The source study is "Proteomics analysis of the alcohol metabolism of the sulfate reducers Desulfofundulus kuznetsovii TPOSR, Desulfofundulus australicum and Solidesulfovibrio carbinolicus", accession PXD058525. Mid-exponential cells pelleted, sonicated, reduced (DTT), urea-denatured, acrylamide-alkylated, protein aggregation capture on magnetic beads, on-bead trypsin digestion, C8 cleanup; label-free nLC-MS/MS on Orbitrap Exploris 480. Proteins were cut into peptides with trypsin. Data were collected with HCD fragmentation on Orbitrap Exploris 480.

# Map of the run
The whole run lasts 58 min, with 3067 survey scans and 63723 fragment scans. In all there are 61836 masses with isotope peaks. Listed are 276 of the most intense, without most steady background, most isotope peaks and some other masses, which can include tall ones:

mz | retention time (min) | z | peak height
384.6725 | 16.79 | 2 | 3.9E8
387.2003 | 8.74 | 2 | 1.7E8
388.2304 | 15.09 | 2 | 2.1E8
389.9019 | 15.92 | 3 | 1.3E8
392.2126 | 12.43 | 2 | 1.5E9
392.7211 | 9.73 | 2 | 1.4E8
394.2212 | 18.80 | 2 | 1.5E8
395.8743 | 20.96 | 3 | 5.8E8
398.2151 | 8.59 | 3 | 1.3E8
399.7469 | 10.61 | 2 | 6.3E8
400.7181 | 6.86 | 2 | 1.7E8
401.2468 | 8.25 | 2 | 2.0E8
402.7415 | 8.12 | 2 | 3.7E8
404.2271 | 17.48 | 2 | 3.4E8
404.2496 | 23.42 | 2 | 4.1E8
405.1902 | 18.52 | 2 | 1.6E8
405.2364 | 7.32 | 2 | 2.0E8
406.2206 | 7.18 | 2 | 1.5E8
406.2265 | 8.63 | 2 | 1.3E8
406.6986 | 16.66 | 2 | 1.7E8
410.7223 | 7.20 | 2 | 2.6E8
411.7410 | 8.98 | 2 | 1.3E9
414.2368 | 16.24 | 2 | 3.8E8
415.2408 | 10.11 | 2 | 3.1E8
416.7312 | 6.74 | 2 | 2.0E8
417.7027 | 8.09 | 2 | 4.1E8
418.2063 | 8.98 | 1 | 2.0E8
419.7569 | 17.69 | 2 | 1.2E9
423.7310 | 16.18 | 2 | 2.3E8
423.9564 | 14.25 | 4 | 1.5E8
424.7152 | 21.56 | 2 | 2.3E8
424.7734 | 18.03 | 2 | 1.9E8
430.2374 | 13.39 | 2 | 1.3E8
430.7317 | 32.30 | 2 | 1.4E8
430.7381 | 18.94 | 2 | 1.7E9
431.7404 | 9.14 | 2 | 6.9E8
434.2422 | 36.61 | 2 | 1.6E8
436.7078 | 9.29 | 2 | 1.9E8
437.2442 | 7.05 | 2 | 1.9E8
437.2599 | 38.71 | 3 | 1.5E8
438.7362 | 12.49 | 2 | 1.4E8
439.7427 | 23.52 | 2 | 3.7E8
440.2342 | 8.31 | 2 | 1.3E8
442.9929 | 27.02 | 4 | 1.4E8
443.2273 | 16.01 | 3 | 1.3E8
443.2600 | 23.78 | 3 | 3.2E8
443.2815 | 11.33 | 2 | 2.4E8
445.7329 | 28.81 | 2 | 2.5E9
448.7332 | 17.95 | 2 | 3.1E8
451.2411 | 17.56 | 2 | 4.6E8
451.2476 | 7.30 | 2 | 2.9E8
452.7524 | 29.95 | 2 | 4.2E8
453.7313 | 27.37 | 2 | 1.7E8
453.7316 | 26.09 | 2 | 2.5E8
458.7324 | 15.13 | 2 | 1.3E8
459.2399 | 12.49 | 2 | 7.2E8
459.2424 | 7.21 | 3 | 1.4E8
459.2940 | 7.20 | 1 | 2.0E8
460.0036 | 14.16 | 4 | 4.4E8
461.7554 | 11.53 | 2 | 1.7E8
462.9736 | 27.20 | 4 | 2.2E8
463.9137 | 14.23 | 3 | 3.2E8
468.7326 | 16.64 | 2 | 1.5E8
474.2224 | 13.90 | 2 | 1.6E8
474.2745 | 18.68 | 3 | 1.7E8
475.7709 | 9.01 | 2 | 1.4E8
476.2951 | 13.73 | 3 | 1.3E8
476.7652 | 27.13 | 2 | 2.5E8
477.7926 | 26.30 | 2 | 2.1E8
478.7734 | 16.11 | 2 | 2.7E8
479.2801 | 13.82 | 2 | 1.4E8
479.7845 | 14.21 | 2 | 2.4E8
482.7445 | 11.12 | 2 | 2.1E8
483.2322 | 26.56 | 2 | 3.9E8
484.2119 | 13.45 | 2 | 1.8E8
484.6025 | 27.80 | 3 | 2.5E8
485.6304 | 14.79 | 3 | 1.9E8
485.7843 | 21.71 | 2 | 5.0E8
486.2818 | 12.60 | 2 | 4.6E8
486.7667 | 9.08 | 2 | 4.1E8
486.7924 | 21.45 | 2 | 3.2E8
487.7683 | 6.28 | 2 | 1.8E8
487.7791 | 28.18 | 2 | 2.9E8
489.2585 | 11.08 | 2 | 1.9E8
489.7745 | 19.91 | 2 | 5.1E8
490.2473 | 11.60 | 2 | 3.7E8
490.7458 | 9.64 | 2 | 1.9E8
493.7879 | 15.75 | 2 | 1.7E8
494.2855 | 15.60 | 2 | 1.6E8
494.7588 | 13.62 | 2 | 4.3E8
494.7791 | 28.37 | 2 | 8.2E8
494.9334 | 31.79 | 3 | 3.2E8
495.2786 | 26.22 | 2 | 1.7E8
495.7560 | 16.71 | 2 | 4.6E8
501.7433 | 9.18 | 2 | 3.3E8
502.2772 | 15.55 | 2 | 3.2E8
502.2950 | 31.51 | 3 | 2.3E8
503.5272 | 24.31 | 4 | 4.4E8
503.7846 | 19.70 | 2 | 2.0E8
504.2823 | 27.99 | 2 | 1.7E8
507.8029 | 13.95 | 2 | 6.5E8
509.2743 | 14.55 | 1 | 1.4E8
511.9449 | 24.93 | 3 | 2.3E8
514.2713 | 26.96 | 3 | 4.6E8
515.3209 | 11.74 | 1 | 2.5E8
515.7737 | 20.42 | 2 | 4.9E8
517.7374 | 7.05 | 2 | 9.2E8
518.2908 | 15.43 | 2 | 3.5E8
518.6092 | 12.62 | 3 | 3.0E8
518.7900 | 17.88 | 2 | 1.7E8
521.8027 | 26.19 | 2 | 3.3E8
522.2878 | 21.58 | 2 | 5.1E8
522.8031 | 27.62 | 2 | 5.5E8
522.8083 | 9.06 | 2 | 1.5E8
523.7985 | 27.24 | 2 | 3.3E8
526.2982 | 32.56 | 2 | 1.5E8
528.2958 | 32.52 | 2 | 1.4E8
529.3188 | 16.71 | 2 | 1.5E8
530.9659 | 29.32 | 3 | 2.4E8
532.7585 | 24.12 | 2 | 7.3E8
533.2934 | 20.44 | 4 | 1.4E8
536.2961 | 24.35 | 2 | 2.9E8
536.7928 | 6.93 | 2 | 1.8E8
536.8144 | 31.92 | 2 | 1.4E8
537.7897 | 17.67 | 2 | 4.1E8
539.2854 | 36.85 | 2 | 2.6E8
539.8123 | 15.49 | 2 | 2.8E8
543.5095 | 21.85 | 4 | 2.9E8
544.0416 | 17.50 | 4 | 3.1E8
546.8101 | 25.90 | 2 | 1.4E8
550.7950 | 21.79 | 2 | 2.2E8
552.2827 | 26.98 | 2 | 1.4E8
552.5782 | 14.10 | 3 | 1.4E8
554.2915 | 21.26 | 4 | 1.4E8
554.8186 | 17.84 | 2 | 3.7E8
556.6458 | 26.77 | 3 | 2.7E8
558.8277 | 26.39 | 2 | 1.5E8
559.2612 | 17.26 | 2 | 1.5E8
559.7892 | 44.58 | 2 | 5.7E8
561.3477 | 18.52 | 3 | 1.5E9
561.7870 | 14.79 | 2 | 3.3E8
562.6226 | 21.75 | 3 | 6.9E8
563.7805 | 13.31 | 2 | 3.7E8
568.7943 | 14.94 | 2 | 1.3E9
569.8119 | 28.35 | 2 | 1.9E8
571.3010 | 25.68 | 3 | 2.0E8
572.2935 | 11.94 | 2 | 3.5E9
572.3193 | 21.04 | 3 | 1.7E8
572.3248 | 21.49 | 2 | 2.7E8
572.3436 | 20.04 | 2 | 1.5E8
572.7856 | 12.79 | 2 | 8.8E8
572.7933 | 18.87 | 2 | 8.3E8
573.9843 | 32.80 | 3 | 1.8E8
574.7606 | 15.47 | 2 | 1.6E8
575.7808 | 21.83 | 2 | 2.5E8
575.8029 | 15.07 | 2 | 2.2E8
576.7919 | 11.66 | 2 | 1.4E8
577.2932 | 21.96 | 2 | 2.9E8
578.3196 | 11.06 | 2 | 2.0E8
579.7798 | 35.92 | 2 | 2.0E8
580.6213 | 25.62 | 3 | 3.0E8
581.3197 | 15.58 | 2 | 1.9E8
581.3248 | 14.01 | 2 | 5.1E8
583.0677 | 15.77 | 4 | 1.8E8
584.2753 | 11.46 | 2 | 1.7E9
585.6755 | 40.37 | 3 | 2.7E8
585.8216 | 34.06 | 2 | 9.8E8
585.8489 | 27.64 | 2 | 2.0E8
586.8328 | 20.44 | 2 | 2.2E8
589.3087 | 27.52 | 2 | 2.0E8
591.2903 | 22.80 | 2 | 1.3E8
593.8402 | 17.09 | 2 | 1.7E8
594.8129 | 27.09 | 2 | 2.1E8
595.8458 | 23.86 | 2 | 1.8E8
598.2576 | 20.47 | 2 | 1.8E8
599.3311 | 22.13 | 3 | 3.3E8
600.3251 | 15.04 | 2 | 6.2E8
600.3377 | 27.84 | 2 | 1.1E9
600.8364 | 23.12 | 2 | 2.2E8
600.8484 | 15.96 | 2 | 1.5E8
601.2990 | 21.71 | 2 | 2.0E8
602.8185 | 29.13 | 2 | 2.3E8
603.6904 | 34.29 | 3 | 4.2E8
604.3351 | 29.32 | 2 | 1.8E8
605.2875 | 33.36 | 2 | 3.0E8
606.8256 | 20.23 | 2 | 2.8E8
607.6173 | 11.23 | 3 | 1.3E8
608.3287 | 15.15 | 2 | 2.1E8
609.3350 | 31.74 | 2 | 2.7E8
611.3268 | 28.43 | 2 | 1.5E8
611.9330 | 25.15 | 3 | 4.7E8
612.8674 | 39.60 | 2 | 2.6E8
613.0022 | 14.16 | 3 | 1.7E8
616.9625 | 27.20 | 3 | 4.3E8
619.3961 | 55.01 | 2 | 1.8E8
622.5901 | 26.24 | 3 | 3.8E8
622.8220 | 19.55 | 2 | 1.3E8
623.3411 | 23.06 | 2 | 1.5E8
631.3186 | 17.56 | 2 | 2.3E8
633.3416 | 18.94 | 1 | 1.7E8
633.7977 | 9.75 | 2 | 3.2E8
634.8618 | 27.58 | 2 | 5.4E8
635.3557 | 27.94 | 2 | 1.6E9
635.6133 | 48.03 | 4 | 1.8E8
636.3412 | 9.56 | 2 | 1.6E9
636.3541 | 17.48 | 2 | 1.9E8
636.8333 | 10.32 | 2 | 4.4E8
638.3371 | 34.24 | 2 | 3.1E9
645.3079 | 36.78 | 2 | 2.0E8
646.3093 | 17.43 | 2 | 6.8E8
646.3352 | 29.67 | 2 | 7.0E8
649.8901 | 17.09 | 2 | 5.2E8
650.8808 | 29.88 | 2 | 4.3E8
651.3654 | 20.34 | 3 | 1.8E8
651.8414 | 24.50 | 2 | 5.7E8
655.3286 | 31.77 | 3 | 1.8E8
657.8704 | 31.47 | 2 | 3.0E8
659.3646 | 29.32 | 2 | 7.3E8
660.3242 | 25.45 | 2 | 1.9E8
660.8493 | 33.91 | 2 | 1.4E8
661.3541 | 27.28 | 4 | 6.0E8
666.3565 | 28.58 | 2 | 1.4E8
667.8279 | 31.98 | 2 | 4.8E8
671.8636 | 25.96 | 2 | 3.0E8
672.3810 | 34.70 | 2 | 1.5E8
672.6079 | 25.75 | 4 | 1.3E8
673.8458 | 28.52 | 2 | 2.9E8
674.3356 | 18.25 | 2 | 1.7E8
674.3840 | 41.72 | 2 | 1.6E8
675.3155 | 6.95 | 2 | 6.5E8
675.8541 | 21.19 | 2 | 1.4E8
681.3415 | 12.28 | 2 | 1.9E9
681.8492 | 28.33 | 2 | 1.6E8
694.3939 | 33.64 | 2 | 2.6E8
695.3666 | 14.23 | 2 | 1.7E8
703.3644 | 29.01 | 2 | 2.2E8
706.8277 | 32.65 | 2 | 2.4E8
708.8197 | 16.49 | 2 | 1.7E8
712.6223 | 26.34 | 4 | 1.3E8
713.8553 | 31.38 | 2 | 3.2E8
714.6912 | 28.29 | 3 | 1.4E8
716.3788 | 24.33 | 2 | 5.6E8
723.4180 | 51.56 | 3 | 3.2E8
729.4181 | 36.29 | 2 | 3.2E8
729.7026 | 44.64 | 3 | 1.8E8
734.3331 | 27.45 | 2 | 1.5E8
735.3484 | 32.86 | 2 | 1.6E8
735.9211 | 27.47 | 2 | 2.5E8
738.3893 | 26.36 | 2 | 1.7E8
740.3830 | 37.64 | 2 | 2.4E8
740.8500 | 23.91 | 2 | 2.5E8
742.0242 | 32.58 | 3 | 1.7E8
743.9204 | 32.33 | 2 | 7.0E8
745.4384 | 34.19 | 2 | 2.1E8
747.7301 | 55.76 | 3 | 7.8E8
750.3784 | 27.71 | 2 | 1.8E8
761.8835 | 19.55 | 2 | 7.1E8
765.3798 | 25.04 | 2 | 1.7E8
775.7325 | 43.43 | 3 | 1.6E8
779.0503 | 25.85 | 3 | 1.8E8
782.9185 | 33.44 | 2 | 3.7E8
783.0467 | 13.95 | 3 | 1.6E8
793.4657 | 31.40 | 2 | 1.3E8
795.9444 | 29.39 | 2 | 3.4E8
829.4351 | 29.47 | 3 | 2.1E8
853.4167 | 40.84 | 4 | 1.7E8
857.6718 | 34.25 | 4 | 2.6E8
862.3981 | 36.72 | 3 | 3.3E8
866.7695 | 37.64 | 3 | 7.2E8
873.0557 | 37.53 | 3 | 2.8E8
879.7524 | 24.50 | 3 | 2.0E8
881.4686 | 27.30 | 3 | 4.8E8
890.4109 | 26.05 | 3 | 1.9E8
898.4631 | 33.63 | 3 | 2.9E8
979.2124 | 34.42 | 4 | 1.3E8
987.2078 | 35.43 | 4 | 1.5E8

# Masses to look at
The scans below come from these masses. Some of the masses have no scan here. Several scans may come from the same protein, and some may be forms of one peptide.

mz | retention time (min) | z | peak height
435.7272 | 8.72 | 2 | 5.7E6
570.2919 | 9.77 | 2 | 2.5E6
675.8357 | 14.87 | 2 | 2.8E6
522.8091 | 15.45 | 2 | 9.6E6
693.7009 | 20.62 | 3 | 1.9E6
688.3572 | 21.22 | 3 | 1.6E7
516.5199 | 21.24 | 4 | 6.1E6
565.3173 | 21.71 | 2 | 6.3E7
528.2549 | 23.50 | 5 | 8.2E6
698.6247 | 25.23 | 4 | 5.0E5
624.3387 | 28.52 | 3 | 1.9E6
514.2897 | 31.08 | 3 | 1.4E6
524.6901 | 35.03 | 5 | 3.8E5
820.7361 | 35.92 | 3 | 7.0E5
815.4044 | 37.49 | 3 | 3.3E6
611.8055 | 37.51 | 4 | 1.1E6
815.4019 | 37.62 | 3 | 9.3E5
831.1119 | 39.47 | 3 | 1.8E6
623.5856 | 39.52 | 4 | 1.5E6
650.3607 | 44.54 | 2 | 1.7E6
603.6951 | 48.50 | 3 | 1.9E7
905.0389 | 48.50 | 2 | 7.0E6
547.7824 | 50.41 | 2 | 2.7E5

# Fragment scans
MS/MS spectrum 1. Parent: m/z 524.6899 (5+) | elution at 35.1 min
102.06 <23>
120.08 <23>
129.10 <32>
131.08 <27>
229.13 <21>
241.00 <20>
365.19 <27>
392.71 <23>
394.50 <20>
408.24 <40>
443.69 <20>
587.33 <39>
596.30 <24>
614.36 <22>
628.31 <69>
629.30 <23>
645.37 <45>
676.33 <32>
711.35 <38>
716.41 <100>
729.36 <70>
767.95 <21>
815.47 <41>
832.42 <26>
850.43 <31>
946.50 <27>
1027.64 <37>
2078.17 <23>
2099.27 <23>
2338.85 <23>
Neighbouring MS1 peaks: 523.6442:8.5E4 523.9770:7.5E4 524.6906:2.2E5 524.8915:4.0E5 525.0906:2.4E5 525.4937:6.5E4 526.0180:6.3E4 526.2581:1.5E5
Candidates, best first:
  IREDNTIENGLHLWIVADNIRK, 90%
Ion assignments: immonium E at 102.06; y1-18 at 129.10; b6(2+) at 365.19; y7(2+) at 408.24; y10(2+) at 614.36; b5 at 628.31; y5 at 645.37; b6-18 at 711.35; y6 at 716.41; b6 at 729.36; y13(2+) at 767.95; y7 at 815.47

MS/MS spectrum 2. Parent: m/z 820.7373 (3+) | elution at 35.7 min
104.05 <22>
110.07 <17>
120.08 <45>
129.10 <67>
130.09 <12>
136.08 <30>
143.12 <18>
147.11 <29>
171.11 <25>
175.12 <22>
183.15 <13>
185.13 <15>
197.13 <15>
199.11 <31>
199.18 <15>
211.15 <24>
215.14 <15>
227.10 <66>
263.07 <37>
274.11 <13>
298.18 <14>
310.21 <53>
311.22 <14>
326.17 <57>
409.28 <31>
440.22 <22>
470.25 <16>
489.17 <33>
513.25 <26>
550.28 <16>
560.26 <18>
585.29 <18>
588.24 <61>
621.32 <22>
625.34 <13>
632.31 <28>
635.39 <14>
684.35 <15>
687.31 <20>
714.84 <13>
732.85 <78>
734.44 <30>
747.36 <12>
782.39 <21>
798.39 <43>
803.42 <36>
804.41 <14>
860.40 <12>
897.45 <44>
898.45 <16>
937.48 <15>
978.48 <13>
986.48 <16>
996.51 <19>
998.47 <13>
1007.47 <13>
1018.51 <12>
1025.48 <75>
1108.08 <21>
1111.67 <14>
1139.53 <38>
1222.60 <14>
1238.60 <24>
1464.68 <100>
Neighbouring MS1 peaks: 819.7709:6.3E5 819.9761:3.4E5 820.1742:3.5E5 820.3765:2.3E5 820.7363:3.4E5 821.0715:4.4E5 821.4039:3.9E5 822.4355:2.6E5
Candidates, best first:
  M[+15.9949]DPEVPLVVPEVNPEDVDWHK, 99%
Ion assignments: immonium M at 104.05; immonium H at 110.07; y1-18 at 129.10; y1-17 at 130.09; y1 at 147.11; PL-28 internal at 183.15; VP internal at 197.13; PE-28 internal at 199.11; PL internal at 211.15; PE internal at 227.10; b2 at 263.07; VPL internal at 310.21; PEV internal at 326.17; VPLV internal at 409.28; PEVN internal at 440.22; y3 at 470.25; b4 at 489.17; y8(2+) at 513.25; y4 at 585.29; b5 at 588.24; y5 at 684.35; y12(2+) at 732.85; y13(2+) at 782.39; b7 at 798.39; b8 at 897.45; b9-18 at 978.48; b9 at 996.51; y8-18 at 1007.47; y8 at 1025.48; y9 at 1139.53; b11 at 1222.60; y10 at 1238.60; y12 at 1464.68

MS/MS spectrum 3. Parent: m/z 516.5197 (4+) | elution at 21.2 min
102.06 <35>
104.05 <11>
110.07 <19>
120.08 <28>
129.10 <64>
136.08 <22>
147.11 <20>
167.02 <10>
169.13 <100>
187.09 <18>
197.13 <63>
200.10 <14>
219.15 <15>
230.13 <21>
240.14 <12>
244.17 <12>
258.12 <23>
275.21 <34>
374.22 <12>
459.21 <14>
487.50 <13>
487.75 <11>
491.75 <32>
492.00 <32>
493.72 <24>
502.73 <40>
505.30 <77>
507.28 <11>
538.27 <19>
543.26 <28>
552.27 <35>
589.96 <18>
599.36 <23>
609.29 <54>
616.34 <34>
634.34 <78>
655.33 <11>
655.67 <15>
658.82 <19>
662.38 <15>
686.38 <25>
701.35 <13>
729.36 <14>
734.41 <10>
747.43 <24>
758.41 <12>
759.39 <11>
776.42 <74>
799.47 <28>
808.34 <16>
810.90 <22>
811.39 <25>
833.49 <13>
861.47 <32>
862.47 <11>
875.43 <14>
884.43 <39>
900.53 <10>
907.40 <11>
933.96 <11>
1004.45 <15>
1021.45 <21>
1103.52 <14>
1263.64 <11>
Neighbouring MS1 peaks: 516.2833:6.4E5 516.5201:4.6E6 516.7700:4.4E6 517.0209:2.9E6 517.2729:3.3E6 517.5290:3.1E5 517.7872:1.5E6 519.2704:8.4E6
Candidates, best first:
  VPVFYGHSESVNIETEKK, 99%
Ion assignments: immonium E at 102.06; immonium H at 110.07; immonium F at 120.08; y1-18 at 129.10; immonium Y at 136.08; y1 at 147.11; a2 at 169.13; b2 at 197.13; y2 at 275.21; y6(2+) at 374.22; y17(4+) at 491.75; y17(4+) M+1 at 492.00; y4 at 505.30; b10-18(2+) at 543.26; b10(2+) at 552.27; y15(3+) at 589.96; y5-18 at 616.34; y5 at 634.34; y17(3+) at 655.33; y17(3+) M+1 at 655.67; b12(2+) at 658.82; y13(2+) at 729.36; y6 at 747.43; y14(2+) at 810.90; y14(2+) M+1 at 811.39; y7 at 861.47; y15-18(2+) at 875.43; y15(2+) at 884.43; y16(2+) at 933.96; b10 at 1103.52; y11 at 1263.64

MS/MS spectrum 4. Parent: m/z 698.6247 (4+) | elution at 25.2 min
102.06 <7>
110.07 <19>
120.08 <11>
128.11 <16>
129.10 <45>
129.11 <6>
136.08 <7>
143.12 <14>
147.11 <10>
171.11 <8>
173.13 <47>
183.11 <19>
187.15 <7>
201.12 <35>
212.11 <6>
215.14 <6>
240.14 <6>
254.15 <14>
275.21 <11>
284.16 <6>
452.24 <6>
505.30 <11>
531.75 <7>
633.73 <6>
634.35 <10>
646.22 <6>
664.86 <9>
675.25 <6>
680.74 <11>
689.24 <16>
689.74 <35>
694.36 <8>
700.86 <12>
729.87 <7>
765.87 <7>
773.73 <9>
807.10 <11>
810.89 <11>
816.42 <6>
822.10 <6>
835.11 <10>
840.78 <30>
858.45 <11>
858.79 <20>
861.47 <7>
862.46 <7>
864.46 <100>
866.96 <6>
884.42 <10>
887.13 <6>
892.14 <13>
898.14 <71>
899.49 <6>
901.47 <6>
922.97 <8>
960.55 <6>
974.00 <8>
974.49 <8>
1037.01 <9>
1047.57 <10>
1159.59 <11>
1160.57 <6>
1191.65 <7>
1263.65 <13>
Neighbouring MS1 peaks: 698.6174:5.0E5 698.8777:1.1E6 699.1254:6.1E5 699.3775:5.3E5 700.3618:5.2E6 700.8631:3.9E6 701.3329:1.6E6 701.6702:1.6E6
Relative to scan 3, the neutral mass is about 728.42 Da heavier. The peaks in common include that scan's y1, y2, y4, y5, y7, y11, y14(2+) and y15(2+). Moved by the same mass, divided by the ion's charge: that scan's y17(3+) to 898.14 (y24(3+) here).
Candidates, best first:
  VTATTVRVPVFYGHSESVNIETEKK, 99%
Ion assignments: immonium E at 102.06; immonium H at 110.07; immonium F at 120.08; y1-18 at 129.10; immonium R at 129.11; immonium Y at 136.08; y1 at 147.11; a2 at 173.13; b2-18 at 183.11; b2 at 201.12; b3-18 at 254.15; y2 at 275.21; y4 at 505.30; y5 at 634.35; parent-17(4+) at 694.36; y12(2+) at 700.86; y21(3+) at 807.10; y14(2+) at 810.89; y22(3+) at 840.78; y7 at 861.47; y23(3+) at 864.46; y15(2+) at 884.42; y24(3+) at 898.14; y8 at 960.55; y17-17(2+) at 974.00; y9 at 1047.57; y20(2+) at 1159.59; y11 at 1263.65

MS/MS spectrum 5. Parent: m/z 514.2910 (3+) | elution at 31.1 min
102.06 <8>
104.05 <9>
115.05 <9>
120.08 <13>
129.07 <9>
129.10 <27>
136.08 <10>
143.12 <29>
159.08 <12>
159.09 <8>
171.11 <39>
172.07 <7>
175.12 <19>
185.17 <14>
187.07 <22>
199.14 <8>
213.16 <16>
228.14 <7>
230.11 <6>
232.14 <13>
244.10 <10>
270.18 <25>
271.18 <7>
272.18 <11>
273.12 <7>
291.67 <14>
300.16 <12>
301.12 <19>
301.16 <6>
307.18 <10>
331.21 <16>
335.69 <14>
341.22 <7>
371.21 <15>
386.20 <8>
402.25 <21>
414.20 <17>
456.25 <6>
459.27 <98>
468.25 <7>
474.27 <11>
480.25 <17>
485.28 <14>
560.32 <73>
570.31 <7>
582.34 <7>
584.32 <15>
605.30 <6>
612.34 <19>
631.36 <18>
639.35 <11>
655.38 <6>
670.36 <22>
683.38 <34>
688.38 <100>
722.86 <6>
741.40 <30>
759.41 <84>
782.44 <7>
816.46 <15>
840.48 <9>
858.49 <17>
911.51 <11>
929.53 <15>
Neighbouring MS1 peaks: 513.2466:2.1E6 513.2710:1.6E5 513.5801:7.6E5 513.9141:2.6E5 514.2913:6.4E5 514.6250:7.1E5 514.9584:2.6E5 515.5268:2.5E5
Candidates, best first:
  GGGELVVAVAGATGAVGR, 99%
Ion assignments: immonium E at 102.06; b2 at 115.05; AG internal at 129.07; VA-28 internal at 143.12; TG internal at 159.08; VA internal at 171.11; b3 at 172.07; y1 at 175.12; LV-28 internal at 185.17; GE internal at 187.07; VV internal at 199.14; LV internal at 213.16; VAG internal at 228.14; GAT internal at 230.11; y2 at 232.14; GGE internal at 244.10; VVA internal at 270.18; a4 at 273.12; GEL internal at 300.16; b4 at 301.12; AGAT internal at 301.16; y7-18(2+) at 307.18; y3 at 331.21; y8-18(2+) at 335.69; VAVA internal at 341.22; y9-18(2+) at 371.21; y4 at 402.25; b5 at 414.20; y11-18(2+) at 456.25; y5 at 459.27; y6 at 560.32; b7 at 612.34; y7 at 631.36; y8-18 at 670.36; b8 at 683.38; y8 at 688.38; y9-18 at 741.40; y9 at 759.41; b9 at 782.44; y10-18 at 840.48; y10 at 858.49; y11-18 at 911.51; y11 at 929.53

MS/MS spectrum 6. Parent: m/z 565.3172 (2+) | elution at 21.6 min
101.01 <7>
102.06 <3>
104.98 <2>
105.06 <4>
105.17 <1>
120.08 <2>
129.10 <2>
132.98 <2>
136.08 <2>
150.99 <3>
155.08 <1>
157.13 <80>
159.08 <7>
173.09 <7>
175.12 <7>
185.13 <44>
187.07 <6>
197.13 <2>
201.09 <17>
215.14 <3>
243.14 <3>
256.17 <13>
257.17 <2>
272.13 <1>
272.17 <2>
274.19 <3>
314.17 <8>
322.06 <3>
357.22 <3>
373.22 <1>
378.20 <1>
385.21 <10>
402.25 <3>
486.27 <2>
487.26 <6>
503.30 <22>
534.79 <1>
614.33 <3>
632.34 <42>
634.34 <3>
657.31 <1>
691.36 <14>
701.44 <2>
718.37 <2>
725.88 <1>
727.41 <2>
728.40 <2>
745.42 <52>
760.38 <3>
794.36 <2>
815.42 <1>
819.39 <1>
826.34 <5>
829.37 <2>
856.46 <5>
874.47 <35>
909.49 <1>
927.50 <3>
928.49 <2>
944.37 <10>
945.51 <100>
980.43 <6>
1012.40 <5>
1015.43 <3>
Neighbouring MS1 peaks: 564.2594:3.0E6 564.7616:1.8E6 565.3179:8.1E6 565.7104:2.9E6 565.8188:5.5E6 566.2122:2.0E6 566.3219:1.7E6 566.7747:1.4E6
Candidates, best first:
  AIAELETQVR, 99%
Ion assignments: immonium E at 102.06; a2 at 157.13; AE-28 internal at 173.09; y1 at 175.12; b2 at 185.13; AE internal at 201.09; EL-28 internal at 215.14; EL internal at 243.14; b3 at 256.17; y2-17 at 257.17; y2 at 274.19; IAE internal at 314.17; a4 at 357.22; y6(2+) at 373.22; b4 at 385.21; y3 at 402.25; y4-17 at 486.27; y4 at 503.30; y5-18 at 614.33; y5 at 632.34; y6-18 at 727.41; y6-17 at 728.40; y6 at 745.42; y7 at 874.47; y8-18 at 927.50; y8-17 at 928.49; y8 at 945.51

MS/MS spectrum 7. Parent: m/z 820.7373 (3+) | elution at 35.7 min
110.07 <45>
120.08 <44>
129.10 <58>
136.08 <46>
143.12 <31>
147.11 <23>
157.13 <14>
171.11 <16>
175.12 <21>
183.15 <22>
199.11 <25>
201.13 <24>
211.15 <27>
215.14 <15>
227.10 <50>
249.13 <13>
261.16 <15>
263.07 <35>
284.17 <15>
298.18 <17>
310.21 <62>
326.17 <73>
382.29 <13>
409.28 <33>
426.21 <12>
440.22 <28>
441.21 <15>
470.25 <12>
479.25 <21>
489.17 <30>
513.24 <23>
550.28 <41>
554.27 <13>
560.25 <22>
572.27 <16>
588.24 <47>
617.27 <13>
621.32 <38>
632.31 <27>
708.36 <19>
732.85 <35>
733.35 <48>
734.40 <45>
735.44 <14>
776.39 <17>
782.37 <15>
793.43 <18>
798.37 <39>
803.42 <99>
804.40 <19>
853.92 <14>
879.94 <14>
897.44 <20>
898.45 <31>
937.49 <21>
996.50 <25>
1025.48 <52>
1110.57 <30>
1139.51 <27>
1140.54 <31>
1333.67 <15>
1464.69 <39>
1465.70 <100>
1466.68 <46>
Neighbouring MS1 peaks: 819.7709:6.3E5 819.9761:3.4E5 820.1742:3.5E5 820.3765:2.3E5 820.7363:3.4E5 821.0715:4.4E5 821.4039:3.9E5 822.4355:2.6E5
Same precursor as scan 2 and at about the same time. The peaks in common include that scan's b9, y1, y3, y8, y8(2+), y9, y12 and y12(2+).
Candidates, best first:
  M[+15.9949]DPEVPLVVPEVNPEDVDWHK, 99%
Ion assignments: immonium H at 110.07; y1-18 at 129.10; y1 at 147.11; b2 at 263.07; y2 at 284.17; VPL internal at 310.21; PEV internal at 326.17; VPLV internal at 409.28; PEVN internal at 440.22; y3 at 470.25; b4 at 489.17; y8(2+) at 513.24; b5 at 588.24; y12(2+) at 732.85; y12(2+) M+1 at 733.35; y13(2+) at 782.37; b7 at 798.37; y15-17(2+) at 879.94; b8 at 897.44; b9 at 996.50; y8 at 1025.48; y9 at 1139.51; y12 at 1464.69

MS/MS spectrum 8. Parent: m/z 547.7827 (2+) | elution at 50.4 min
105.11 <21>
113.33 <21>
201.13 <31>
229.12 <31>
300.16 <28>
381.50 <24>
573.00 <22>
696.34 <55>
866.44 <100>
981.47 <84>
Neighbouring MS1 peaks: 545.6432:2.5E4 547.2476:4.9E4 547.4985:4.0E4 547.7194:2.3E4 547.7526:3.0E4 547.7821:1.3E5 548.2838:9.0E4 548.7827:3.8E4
Candidates, best first:
  IDAVWGELGL with a sodium ion in place of a proton (+21.982 Da); the site is not settled, 40%
Ion assignments: a2 at 201.13; b2 at 229.12; b3 at 300.16; y6 at 696.34; y8 at 866.44; y9 at 981.47

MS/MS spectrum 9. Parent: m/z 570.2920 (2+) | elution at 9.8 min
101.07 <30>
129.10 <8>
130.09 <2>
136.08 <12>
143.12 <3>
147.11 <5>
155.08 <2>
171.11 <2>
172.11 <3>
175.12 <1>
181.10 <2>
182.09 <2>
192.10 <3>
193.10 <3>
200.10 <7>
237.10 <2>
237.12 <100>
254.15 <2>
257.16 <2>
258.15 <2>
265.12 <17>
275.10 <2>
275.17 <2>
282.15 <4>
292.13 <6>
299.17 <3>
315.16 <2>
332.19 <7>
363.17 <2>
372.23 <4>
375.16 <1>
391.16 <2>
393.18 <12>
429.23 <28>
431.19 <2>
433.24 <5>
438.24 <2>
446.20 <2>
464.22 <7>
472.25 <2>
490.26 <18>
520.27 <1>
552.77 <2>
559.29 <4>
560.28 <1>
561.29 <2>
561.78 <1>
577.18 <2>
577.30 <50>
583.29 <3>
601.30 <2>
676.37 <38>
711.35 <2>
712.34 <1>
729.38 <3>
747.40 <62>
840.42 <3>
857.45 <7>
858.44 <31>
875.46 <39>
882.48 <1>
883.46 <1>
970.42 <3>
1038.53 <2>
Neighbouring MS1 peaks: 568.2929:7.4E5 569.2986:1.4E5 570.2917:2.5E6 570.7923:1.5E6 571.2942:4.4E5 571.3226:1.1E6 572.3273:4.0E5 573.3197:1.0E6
Candidates, best first:
  TYQAVSGTGQK, 99%
Ion assignments: immonium Q at 101.07; y1-18 at 129.10; y1-17 at 130.09; immonium Y at 136.08; AV-28 internal at 143.12; y1 at 147.11; AV internal at 171.11; QA-28 internal at 172.11; QA internal at 200.10; a2 at 237.12; y2-18 at 257.16; y2-17 at 258.15; b2 at 265.12; y2 at 275.17; YQ internal at 292.13; QAV internal at 299.17; y3-17 at 315.16; y3 at 332.19; YQA internal at 363.17; b3-18 at 375.16; b3 at 393.18; y9-18(2+) at 429.23; y4 at 433.24; y9(2+) at 438.24; b4-18 at 446.20; b4 at 464.22; y5-18 at 472.25; y5 at 490.26; y6-18 at 559.29; parent-18(2+) at 561.29; parent-17(2+) at 561.78; y6 at 577.30; y7 at 676.37; y8 at 747.40; y9-18 at 857.45; y9-17 at 858.44; y9 at 875.46; y10 at 1038.53

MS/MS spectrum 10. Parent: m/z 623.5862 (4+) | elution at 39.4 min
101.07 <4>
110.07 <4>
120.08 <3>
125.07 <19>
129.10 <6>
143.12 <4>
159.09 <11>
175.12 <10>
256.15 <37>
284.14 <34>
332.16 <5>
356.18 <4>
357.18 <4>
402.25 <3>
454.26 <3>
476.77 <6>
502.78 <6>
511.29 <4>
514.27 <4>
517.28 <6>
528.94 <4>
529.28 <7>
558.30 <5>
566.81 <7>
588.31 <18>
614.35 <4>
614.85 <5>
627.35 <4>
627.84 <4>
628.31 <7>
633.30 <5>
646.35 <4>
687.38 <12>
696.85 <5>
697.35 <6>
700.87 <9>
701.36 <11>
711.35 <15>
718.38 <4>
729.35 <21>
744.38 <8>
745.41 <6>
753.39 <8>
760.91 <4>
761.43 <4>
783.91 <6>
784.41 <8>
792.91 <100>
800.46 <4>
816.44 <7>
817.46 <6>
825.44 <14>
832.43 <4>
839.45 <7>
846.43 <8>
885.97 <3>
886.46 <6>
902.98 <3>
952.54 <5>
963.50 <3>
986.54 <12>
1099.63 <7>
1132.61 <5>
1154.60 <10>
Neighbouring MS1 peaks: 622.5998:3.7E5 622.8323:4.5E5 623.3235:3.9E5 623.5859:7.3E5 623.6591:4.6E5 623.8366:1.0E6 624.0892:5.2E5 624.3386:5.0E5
Relative to scan 1, this peptide measures about 128.10 Da lighter. The peaks in common include scan 1's b5 and b6. Shifted by that mass: that scan's y5 to 517.28 (y4 here), y6 to 588.31 (y5 here), y7 to 687.38 (y6 here).
Candidates, best first:
  IREDNTIENGLHLWIVADNIR, 99%
Ion assignments: immonium H at 110.07; immonium W at 159.09; y1 at 175.12; b6-18(2+) at 356.18; IEN internal at 357.18; y3 at 402.25; b4 at 514.27; y4 at 517.28; y5 at 588.31; b5 at 628.31; y6 at 687.38; b12(2+) at 696.85; b18(3+) at 697.35; a6 at 701.36; b6-18 at 711.35; b6 at 729.35; b13-18(2+) at 744.38; b13(2+) at 753.39; y13(2+) at 760.91; y7 at 800.46; y14-18(2+) at 816.44; y14(2+) at 825.44; b14(2+) at 846.43; b15(2+) at 902.98; y8 at 986.54; y9 at 1099.63

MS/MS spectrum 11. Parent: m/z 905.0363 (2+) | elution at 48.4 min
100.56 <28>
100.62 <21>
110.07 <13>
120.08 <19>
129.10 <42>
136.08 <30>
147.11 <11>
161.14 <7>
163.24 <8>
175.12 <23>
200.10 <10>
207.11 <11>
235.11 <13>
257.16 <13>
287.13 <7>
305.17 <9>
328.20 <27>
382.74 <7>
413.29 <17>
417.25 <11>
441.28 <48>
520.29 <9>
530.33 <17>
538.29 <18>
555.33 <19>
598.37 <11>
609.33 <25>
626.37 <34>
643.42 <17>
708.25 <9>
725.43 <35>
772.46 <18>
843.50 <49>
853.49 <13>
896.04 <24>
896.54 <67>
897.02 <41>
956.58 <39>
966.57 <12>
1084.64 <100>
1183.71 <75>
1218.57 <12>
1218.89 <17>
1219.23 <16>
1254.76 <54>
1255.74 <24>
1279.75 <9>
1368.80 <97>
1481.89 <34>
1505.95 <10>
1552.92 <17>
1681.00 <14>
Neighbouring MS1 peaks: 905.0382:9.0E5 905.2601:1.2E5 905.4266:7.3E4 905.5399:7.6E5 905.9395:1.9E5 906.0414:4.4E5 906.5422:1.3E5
Candidates, best first:
  KGAALNAVQIAELLLER, 99%
Ion assignments: y1 at 175.12; GAA internal at 200.10; b3 at 257.16; y2-17 at 287.13; b4 at 328.20; a5 at 413.29; y3 at 417.25; b5 at 441.28; y4 at 530.33; b6-17 at 538.29; b6 at 555.33; a7 at 598.37; b7-17 at 609.33; b7 at 626.37; y5 at 643.42; b8 at 725.43; y6 at 772.46; y7 at 843.50; b9 at 853.49; parent-18(2+) at 896.04; parent-17(2+) at 896.54; y8 at 956.58; b10 at 966.57; y9 at 1084.64; y10 at 1183.71; y11 at 1254.76; b13 at 1279.75; y12 at 1368.80; y13 at 1481.89; y14 at 1552.92; y16 at 1681.00

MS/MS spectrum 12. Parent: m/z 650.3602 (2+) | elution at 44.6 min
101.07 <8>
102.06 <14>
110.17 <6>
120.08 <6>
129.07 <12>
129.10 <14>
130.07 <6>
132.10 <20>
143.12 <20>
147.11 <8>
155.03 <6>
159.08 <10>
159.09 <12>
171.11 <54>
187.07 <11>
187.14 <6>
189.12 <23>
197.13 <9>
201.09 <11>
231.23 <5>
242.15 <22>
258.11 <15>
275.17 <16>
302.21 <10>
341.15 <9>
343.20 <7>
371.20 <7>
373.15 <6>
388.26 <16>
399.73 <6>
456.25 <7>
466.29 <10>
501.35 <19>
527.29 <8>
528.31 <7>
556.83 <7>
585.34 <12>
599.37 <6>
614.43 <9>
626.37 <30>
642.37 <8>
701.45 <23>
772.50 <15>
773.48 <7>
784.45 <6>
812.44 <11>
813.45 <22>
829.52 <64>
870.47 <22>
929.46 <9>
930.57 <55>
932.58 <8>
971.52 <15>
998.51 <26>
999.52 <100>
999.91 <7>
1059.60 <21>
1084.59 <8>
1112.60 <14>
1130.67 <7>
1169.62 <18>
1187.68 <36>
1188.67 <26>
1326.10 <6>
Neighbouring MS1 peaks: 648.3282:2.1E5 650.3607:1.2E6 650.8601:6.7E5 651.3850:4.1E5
Candidates, best first:
  ARIDAVWGELGL, 90%
Ion assignments: immonium E at 102.06; y1 at 132.10; immonium W at 159.09; y2 at 189.12; y3 at 302.21; b5 at 527.29; b6 at 626.37; b9 at 998.51
Apparently also in the isolation window: IGAETGASILLGAK, charge 2, m/z 650.88; its peaks: y1 at 147.11; b2 at 171.11; b3 at 242.15; y3 at 275.17; y4 at 388.26; y5 at 501.35; y6 at 614.43; y8 at 772.50; y9 at 829.52; y10 at 930.57

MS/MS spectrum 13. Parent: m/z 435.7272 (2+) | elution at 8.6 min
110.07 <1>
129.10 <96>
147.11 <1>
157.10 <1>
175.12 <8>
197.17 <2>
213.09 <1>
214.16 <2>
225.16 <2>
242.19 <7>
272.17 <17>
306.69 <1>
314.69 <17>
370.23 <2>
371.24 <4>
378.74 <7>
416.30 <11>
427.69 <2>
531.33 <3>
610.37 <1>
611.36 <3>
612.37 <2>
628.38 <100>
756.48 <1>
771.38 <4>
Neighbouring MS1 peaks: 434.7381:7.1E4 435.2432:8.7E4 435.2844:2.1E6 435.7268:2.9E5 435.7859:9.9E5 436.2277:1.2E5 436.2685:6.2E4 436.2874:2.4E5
Candidates, best first:
  VGNNVDPR, 95%
Ion assignments: a2 at 129.10; b2 at 157.10; y1 at 175.12; DP internal at 213.09; y2 at 272.17; y7 at 771.38

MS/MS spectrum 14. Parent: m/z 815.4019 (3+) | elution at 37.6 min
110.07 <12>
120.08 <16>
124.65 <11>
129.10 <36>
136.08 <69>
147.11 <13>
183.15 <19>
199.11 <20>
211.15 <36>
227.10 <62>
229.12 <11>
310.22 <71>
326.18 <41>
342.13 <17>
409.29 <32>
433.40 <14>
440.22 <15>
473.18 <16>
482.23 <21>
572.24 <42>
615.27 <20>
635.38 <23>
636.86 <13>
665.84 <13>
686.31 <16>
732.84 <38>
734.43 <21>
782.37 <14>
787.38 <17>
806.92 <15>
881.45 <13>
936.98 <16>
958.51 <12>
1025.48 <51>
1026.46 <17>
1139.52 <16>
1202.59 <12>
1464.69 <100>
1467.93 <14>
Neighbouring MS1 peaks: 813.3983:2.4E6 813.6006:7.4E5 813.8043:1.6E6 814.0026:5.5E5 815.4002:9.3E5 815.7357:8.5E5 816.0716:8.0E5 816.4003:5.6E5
Compared with scan 2, this peptide measures about 16.01 Da lighter. The peaks in common include scan 2's y1, y8, y9, y12 and y12(2+). Moved by the same mass: that scan's b4 to 473.18, b5 to 572.24, b7 to 782.37, b8 to 881.45.
Candidates, best first:
  MDPEVPLVVPEVNPEDVDWHK, 90%
Ion assignments: immonium H at 110.07; y1-18 at 129.10; y1 at 147.11; VPL internal at 310.22; PEV internal at 326.18; DPE internal at 342.13; VPLV internal at 409.29; PEVN internal at 440.22; b4 at 473.18; b5 at 572.24; PEVPLV internal at 635.38; y12(2+) at 732.84; b7 at 782.37; b8 at 881.45; y16(2+) at 936.98; y8 at 1025.48; y9 at 1139.52; y12 at 1464.69

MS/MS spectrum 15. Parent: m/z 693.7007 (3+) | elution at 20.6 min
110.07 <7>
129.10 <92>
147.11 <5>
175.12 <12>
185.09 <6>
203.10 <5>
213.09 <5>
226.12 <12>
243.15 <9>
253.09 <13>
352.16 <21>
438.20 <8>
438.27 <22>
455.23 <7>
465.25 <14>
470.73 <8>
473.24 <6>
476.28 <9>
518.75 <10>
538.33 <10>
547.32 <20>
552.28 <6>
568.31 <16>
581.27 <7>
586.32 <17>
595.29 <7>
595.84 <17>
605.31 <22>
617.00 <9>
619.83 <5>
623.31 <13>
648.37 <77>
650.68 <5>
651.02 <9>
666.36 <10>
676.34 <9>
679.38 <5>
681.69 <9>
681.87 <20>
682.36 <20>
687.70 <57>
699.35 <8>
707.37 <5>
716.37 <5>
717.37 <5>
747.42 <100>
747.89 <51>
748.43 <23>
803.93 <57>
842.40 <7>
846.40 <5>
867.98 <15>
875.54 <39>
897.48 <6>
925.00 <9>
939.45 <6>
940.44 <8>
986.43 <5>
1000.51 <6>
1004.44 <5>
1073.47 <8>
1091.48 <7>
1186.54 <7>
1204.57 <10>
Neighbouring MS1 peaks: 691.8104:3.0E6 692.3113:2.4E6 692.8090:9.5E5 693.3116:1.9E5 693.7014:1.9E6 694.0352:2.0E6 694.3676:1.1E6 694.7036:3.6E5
Candidates, best first:
  ETNKIMGDDSIKVTATTVR, 99%
Ion assignments: y1 at 175.12; a2 at 203.10; b2-18 at 213.09; NK internal at 243.15; y8(2+) at 438.27; b4-18 at 455.23; b4 at 473.24; y4 at 476.28; y10(2+) at 538.33; y5 at 547.32; b5-18 at 568.31; b5 at 586.32; y11(2+) at 595.84; y17(3+) at 617.00; y6 at 648.37; y18(3+) at 650.68; y18(3+) M+1 at 651.02; y13(2+) at 681.87; parent-18(3+) at 687.70; b6-18 at 699.35; b13-18(2+) at 707.37; b13(2+) at 716.37; b6 at 717.37; y15(2+) at 803.93; y16(2+) at 867.98; y8 at 875.54; y17(2+) at 925.00; b9-18 at 986.43; b9 at 1004.44; b10-18 at 1073.47; b10 at 1091.48; b11-18 at 1186.54; b11 at 1204.57

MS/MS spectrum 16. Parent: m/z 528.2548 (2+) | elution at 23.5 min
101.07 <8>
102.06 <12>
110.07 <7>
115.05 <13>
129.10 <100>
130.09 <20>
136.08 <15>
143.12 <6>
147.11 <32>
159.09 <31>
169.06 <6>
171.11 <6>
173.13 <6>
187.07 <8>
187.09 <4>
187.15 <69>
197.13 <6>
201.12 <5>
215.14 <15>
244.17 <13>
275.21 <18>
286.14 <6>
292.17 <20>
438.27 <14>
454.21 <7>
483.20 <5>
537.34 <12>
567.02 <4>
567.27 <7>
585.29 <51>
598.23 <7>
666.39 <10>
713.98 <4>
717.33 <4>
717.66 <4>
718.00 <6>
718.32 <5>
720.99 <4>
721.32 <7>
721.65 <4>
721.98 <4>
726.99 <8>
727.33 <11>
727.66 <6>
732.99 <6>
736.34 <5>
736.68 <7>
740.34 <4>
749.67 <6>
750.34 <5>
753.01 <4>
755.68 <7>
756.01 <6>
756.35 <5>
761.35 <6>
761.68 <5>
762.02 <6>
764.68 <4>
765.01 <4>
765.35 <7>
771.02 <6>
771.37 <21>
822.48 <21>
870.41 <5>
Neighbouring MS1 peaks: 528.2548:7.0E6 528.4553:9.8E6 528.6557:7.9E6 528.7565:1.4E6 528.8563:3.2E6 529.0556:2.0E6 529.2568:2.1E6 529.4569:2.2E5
Candidates, best first: not identified

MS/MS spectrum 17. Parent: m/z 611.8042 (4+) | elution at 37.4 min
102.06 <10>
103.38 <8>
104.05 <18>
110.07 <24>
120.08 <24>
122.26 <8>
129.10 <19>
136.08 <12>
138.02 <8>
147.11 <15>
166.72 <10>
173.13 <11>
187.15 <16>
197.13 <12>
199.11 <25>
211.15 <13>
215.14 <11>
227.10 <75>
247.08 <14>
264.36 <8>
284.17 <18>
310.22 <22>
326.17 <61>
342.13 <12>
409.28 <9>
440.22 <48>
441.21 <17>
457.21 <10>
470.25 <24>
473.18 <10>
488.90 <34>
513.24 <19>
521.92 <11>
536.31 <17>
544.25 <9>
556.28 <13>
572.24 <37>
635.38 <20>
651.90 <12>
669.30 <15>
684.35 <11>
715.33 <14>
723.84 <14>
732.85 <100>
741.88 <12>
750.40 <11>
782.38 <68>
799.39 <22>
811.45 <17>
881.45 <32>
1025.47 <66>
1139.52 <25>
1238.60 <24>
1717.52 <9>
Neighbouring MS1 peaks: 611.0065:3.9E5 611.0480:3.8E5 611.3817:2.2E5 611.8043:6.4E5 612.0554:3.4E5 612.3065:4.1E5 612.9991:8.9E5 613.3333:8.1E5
The same neutral mass as scan 14, at another charge and at about the same time. The peaks in common include that scan's b4, b5, b7, b8, y1, y8, y9 and y12(2+).
Candidates, best first:
  MDPEVPLVVPEVNPEDVDWHK, 99%
Ion assignments: immonium E at 102.06; immonium M at 104.05; immonium H at 110.07; y1-18 at 129.10; y1 at 147.11; VP internal at 197.13; PE-28 internal at 199.11; PL internal at 211.15; PE internal at 227.10; b2 at 247.08; y2 at 284.17; VPL internal at 310.22; PEV internal at 326.17; DPE internal at 342.13; PEVN internal at 440.22; y3 at 470.25; b4 at 473.18; y12(3+) at 488.90; y8(2+) at 513.24; y13(3+) at 521.92; PEVPL internal at 536.31; a5 at 544.25; b5 at 572.24; PEVPLV internal at 635.38; b6 at 669.30; y5 at 684.35; y12-18(2+) at 723.84; y12(2+) at 732.85; b7 at 782.38; y6 at 799.39; b8 at 881.45; y8 at 1025.47; y9 at 1139.52; y10 at 1238.60

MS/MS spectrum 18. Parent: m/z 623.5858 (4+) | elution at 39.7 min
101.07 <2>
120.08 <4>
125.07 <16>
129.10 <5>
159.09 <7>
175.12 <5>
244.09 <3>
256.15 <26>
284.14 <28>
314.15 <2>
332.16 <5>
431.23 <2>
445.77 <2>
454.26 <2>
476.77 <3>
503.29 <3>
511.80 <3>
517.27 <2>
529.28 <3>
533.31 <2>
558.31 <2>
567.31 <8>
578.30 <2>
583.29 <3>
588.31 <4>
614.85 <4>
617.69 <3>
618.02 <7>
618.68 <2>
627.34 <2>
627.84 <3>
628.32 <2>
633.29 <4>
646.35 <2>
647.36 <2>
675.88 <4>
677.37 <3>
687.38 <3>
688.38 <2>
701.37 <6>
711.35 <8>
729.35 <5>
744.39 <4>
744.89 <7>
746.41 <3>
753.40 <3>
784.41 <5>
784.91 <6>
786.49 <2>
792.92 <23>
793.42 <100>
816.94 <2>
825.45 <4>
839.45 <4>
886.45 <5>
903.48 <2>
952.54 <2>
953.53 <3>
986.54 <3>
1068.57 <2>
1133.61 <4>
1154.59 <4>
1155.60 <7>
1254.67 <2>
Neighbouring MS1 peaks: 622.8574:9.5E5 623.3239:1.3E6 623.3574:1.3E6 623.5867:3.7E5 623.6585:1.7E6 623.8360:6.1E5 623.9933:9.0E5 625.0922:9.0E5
The same precursor as scan 10 and at about the same time. Shared peaks include scan 10's b6, b13(2+), y1, y4, y5, y6, y8 and y14(2+).
Candidates, best first:
  IREDNTIENGLHLWIVADNIR, 90%
Ion assignments: immonium W at 159.09; y1 at 175.12; y4 at 517.27; y5 at 588.31; b11(2+) at 628.32; y6 at 687.38; b6-18 at 711.35; b6 at 729.35; b13-18(2+) at 744.39; b13(2+) at 753.40; y20(3+) at 793.42; y14(2+) at 825.45; y8 at 986.54

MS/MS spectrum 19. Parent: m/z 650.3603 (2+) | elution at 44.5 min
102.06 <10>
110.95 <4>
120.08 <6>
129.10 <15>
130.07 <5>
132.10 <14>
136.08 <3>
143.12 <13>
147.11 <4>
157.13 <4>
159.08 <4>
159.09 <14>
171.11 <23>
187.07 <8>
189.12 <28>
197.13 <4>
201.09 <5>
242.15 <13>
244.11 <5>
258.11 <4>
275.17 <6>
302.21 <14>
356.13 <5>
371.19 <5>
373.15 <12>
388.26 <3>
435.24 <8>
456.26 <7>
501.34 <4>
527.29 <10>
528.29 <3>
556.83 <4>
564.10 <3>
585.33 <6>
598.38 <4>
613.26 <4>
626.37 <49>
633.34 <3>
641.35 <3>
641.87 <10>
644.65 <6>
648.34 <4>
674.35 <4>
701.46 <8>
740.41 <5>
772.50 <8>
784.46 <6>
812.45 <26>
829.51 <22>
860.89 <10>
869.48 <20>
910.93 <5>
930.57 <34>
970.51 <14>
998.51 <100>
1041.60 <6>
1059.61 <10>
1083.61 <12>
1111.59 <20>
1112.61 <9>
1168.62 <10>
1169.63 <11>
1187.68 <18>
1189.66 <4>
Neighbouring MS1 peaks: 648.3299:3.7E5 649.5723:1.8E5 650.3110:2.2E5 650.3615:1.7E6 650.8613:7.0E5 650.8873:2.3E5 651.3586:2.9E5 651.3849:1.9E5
Same precursor as scan 12 and at about the same time. Recurring here: scan 12's b5, b6, b9, y1, y2 and y3.
Candidates, best first:
  ARIDAVWGELGL, 99%
Ion assignments: immonium E at 102.06; y1 at 132.10; DA-28 internal at 159.08; immonium W at 159.09; DA internal at 187.07; y2 at 189.12; WG internal at 244.11; y3 at 302.21; WGE internal at 373.15; b8(2+) at 435.24; b4 at 456.26; b5 at 527.29; b6 at 626.37; parent-18(2+) at 641.35; y6 at 674.35; a7 at 784.46; b7 at 812.45; a9 at 970.51; b9 at 998.51; b10 at 1111.59; b11 at 1168.62; b11 M+1 at 1169.63
Apparently also in the isolation window: IGAETGASILLGAK, charge 2, m/z 650.88; its peaks: y1 at 147.11; b2 at 171.11; b3 at 242.15; y3 at 275.17; b4 at 371.19; y4 at 388.26; y5 at 501.34; y7 at 701.46; y8 at 772.50; y10 at 930.57; y11 at 1059.61; b12 at 1083.61

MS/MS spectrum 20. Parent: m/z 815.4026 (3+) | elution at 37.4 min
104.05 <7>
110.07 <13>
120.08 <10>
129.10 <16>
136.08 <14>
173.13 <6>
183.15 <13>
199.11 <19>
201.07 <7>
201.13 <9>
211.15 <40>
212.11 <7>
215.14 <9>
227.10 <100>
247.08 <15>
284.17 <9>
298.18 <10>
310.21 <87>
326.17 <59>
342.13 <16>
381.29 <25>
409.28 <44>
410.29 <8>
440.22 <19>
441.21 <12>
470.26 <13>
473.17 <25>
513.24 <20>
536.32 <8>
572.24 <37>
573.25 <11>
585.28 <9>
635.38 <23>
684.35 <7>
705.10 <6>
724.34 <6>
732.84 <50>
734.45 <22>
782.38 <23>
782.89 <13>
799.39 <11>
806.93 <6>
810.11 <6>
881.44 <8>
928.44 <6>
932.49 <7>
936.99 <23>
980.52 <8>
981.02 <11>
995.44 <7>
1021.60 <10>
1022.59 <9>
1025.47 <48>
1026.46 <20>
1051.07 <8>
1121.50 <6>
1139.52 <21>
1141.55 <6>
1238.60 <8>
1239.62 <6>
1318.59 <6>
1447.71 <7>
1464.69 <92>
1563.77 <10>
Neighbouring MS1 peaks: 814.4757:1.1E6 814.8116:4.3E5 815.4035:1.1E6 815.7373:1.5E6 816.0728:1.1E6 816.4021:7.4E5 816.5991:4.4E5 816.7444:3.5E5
The same neutral mass as scan 17, in a different charge state and at about the same time. The peaks in common include scan 17's y3, y5, y6, y8, y8(2+), y9, y10 and y12(2+).
Candidates, best first:
  MDPEVPLVVPEVNPEDVDWHK, 99%
Ion assignments: immonium M at 104.05; immonium H at 110.07; y1-18 at 129.10; b2 at 247.08; y2 at 284.17; VPL internal at 310.21; PEV internal at 326.17; DPE internal at 342.13; VPLV internal at 409.28; PEVN internal at 440.22; y3 at 470.26; b4 at 473.17; y8(2+) at 513.24; b5 at 572.24; y4 at 585.28; PEVPLV internal at 635.38; y5 at 684.35; y12-17(2+) at 724.34; y12(2+) at 732.84; b7 at 782.38; y6 at 799.39; b8 at 881.44; y7 at 928.44; y16(2+) at 936.99; b9 at 980.52; y8 at 1025.47; y9-18 at 1121.50; y9 at 1139.52; y10 at 1238.60; y12 at 1464.69; y13 at 1563.77

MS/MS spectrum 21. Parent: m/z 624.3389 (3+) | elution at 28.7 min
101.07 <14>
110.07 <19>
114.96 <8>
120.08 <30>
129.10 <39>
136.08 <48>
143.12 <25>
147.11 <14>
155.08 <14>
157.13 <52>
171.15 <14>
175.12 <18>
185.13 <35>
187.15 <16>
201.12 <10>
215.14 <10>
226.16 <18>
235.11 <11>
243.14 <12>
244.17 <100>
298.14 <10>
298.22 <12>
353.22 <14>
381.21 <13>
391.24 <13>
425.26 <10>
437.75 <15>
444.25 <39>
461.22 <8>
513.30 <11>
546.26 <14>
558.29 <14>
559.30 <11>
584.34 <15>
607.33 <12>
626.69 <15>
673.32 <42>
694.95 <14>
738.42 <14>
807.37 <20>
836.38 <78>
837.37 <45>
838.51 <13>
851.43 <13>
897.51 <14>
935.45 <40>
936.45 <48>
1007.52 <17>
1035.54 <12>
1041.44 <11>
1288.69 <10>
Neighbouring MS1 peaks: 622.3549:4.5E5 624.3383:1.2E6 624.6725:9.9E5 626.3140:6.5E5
Candidates, best first:
  AILSQAPGVVVYDNPAEK, 99%
Ion assignments: immonium Q at 101.07; y1-18 at 129.10; immonium Y at 136.08; y1 at 147.11; a2 at 157.13; b2 at 185.13; PAE internal at 298.14; b3 at 298.22; PGVV internal at 353.22; y4 at 444.25; b5 at 513.30; y5 at 558.29; b6 at 584.34; y6 at 673.32; b8 at 738.42; y7 at 836.38; y8 at 935.45

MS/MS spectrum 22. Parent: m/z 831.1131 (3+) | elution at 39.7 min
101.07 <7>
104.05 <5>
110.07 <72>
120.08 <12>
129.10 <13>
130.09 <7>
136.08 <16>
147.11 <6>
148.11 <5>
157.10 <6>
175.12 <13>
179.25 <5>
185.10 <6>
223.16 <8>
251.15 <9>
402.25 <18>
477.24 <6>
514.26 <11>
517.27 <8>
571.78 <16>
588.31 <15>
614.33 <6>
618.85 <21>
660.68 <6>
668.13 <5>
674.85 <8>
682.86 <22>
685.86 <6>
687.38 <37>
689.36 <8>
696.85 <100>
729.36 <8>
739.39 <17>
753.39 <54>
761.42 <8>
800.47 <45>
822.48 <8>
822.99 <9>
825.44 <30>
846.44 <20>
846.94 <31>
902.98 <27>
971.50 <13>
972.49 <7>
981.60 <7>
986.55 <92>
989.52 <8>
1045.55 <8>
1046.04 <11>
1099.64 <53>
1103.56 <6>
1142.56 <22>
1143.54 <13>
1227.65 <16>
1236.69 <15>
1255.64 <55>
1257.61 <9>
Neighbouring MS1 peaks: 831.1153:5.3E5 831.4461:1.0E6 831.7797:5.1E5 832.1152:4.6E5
The same neutral mass as scan 10, at another charge and at about the same time. The peaks in common include scan 10's y3, y4, y5, y6, y7, y8, y9 and y14(2+).
Candidates, best first:
  IREDNTIENGLHLWIVADNIR, 99%
Ion assignments: immonium H at 110.07; y1 at 175.12; LH-28 internal at 223.16; LH internal at 251.15; y3 at 402.25; b8-18(2+) at 477.24; b4 at 514.26; y4 at 517.27; b10(2+) at 571.78; y5 at 588.31; y10(2+) at 618.85; y6 at 687.38; b12(2+) at 696.85; b6 at 729.36; b13(2+) at 753.39; y7 at 800.47; y14(2+) at 825.44; b14(2+) at 846.44; b14(2+) M+1 at 846.94; b15(2+) at 902.98; b8 at 971.50; y8 at 986.55; y17(2+) at 989.52; b18(2+) at 1045.55; y9 at 1099.64; b10 at 1142.56; y10 at 1236.69; b11 at 1255.64

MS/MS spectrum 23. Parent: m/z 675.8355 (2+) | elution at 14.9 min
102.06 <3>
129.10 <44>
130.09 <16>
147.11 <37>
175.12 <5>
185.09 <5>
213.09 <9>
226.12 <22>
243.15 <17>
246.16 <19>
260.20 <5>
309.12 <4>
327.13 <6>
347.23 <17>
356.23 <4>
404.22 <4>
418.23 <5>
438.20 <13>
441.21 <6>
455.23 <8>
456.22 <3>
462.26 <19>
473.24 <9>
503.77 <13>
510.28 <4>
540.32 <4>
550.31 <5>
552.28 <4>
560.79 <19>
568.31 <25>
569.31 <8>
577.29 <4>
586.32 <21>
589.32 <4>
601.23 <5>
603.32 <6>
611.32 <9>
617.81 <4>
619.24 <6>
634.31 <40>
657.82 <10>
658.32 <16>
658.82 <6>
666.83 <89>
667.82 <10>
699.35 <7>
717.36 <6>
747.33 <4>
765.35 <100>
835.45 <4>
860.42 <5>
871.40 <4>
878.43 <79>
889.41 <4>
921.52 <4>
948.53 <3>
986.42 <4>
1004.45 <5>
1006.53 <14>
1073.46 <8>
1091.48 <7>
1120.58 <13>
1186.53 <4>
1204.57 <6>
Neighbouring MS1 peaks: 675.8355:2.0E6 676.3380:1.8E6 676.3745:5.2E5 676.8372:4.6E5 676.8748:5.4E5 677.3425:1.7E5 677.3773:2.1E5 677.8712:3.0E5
Compared with scan 15, the neutral mass is about 728.42 Da lighter. Shared peaks include that scan's b4, b5, b6, b9, b10 and b11. Moved by the same mass, divided by the ion's charge: that scan's y8 to 147.11 (y1 here), y16(2+) to 503.77 (y9(2+) here), y17(2+) to 560.79 (y10(2+) here).
Candidates, best first:
  ETNKIMGDDSIK, 99%
Ion assignments: a1 at 102.06; y1-18 at 129.10; y1-17 at 130.09; y1 at 147.11; b2-18 at 213.09; NK internal at 243.15; y2 at 260.20; b3-18 at 327.13; y3 at 347.23; NKI internal at 356.23; b4-18 at 455.23; b4-17 at 456.22; y4 at 462.26; b4 at 473.24; y9(2+) at 503.77; y10-17(2+) at 552.28; y10(2+) at 560.79; b5-18 at 568.31; y5 at 577.29; b5 at 586.32; y11(2+) at 611.32; y6 at 634.31; parent-18(2+) at 666.83; b6-18 at 699.35; b6 at 717.36; y7 at 765.35; y8-18 at 860.42; b8-18 at 871.40; y8 at 878.43; b8 at 889.41; b9-18 at 986.42; b9 at 1004.45; y9 at 1006.53; b10-18 at 1073.46; b10 at 1091.48; y10 at 1120.58; b11 at 1204.57

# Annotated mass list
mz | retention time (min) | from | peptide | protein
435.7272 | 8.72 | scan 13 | VGNNVDPR | Menaquinone biosynthesis decarboxylase (A0A4P6HLL4)
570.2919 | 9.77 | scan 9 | TYQAVSGTGQK | asd
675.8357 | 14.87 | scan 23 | ETNKIMGDDSIK | asd
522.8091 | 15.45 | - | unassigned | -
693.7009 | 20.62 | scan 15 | ETNKIMGDDSIKVTATTVR | asd
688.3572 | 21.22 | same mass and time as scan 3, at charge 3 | VPVFYGHSESVNIETEKK | asd
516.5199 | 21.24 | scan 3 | VPVFYGHSESVNIETEKK | asd
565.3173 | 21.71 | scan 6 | AIAELETQVR | asd
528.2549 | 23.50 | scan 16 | unassigned | -
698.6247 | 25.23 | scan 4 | VTATTVRVPVFYGHSESVNIETEKK | asd
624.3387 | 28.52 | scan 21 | AILSQAPGVVVYDNPAEK | asd
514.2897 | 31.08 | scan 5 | GGGELVVAVAGATGAVGR | asd
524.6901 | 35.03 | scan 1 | IREDNTIENGLHLWIVADNIRK | asd
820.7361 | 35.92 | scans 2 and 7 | M[+15.9949]DPEVPLVVPEVNPEDVDWHK | asd
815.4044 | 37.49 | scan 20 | MDPEVPLVVPEVNPEDVDWHK | asd
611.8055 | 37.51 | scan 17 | MDPEVPLVVPEVNPEDVDWHK | asd
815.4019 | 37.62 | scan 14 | MDPEVPLVVPEVNPEDVDWHK | asd
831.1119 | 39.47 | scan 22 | IREDNTIENGLHLWIVADNIR | asd
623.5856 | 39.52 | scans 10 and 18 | IREDNTIENGLHLWIVADNIR | asd
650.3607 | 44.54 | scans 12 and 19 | ARIDAVWGELGL | Menaquinone biosynthesis decarboxylase (A0A4P6HLL4)
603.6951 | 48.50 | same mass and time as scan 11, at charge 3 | KGAALNAVQIAELLLER | asd
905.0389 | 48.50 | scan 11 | KGAALNAVQIAELLLER | asd
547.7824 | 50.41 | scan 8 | IDAVWGELGL, carrying a sodium ion in place of a proton (+21.982 Da) at an undetermined site (only a guess) | Menaquinone biosynthesis decarboxylase (A0A4P6HLL4), if the peptide is right

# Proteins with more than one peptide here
- Scans 1, 2, 3, 4, 5, 6, 7, 9, 10, 11, 14, 15, 17, 18, 20, 21, 22 and 23: 12 peptides of Aspartate-semialdehyde dehydrogenase (asd, A0A4P6HNH1, Solidesulfovibrio carbinolicus). These scans cover residues 2-19, 103-123, 156-176, 219-255, 263-280 and 299-336 of its 341 residues.
- Scans 12, 13 and 19: 2 peptides of Menaquinone biosynthesis decarboxylase (C3Y92_10255, A0A4P6HLL4, Solidesulfovibrio carbinolicus). These scans cover residues 408-415 and 470-481 of its 481 residues. Scan 8 may belong here too.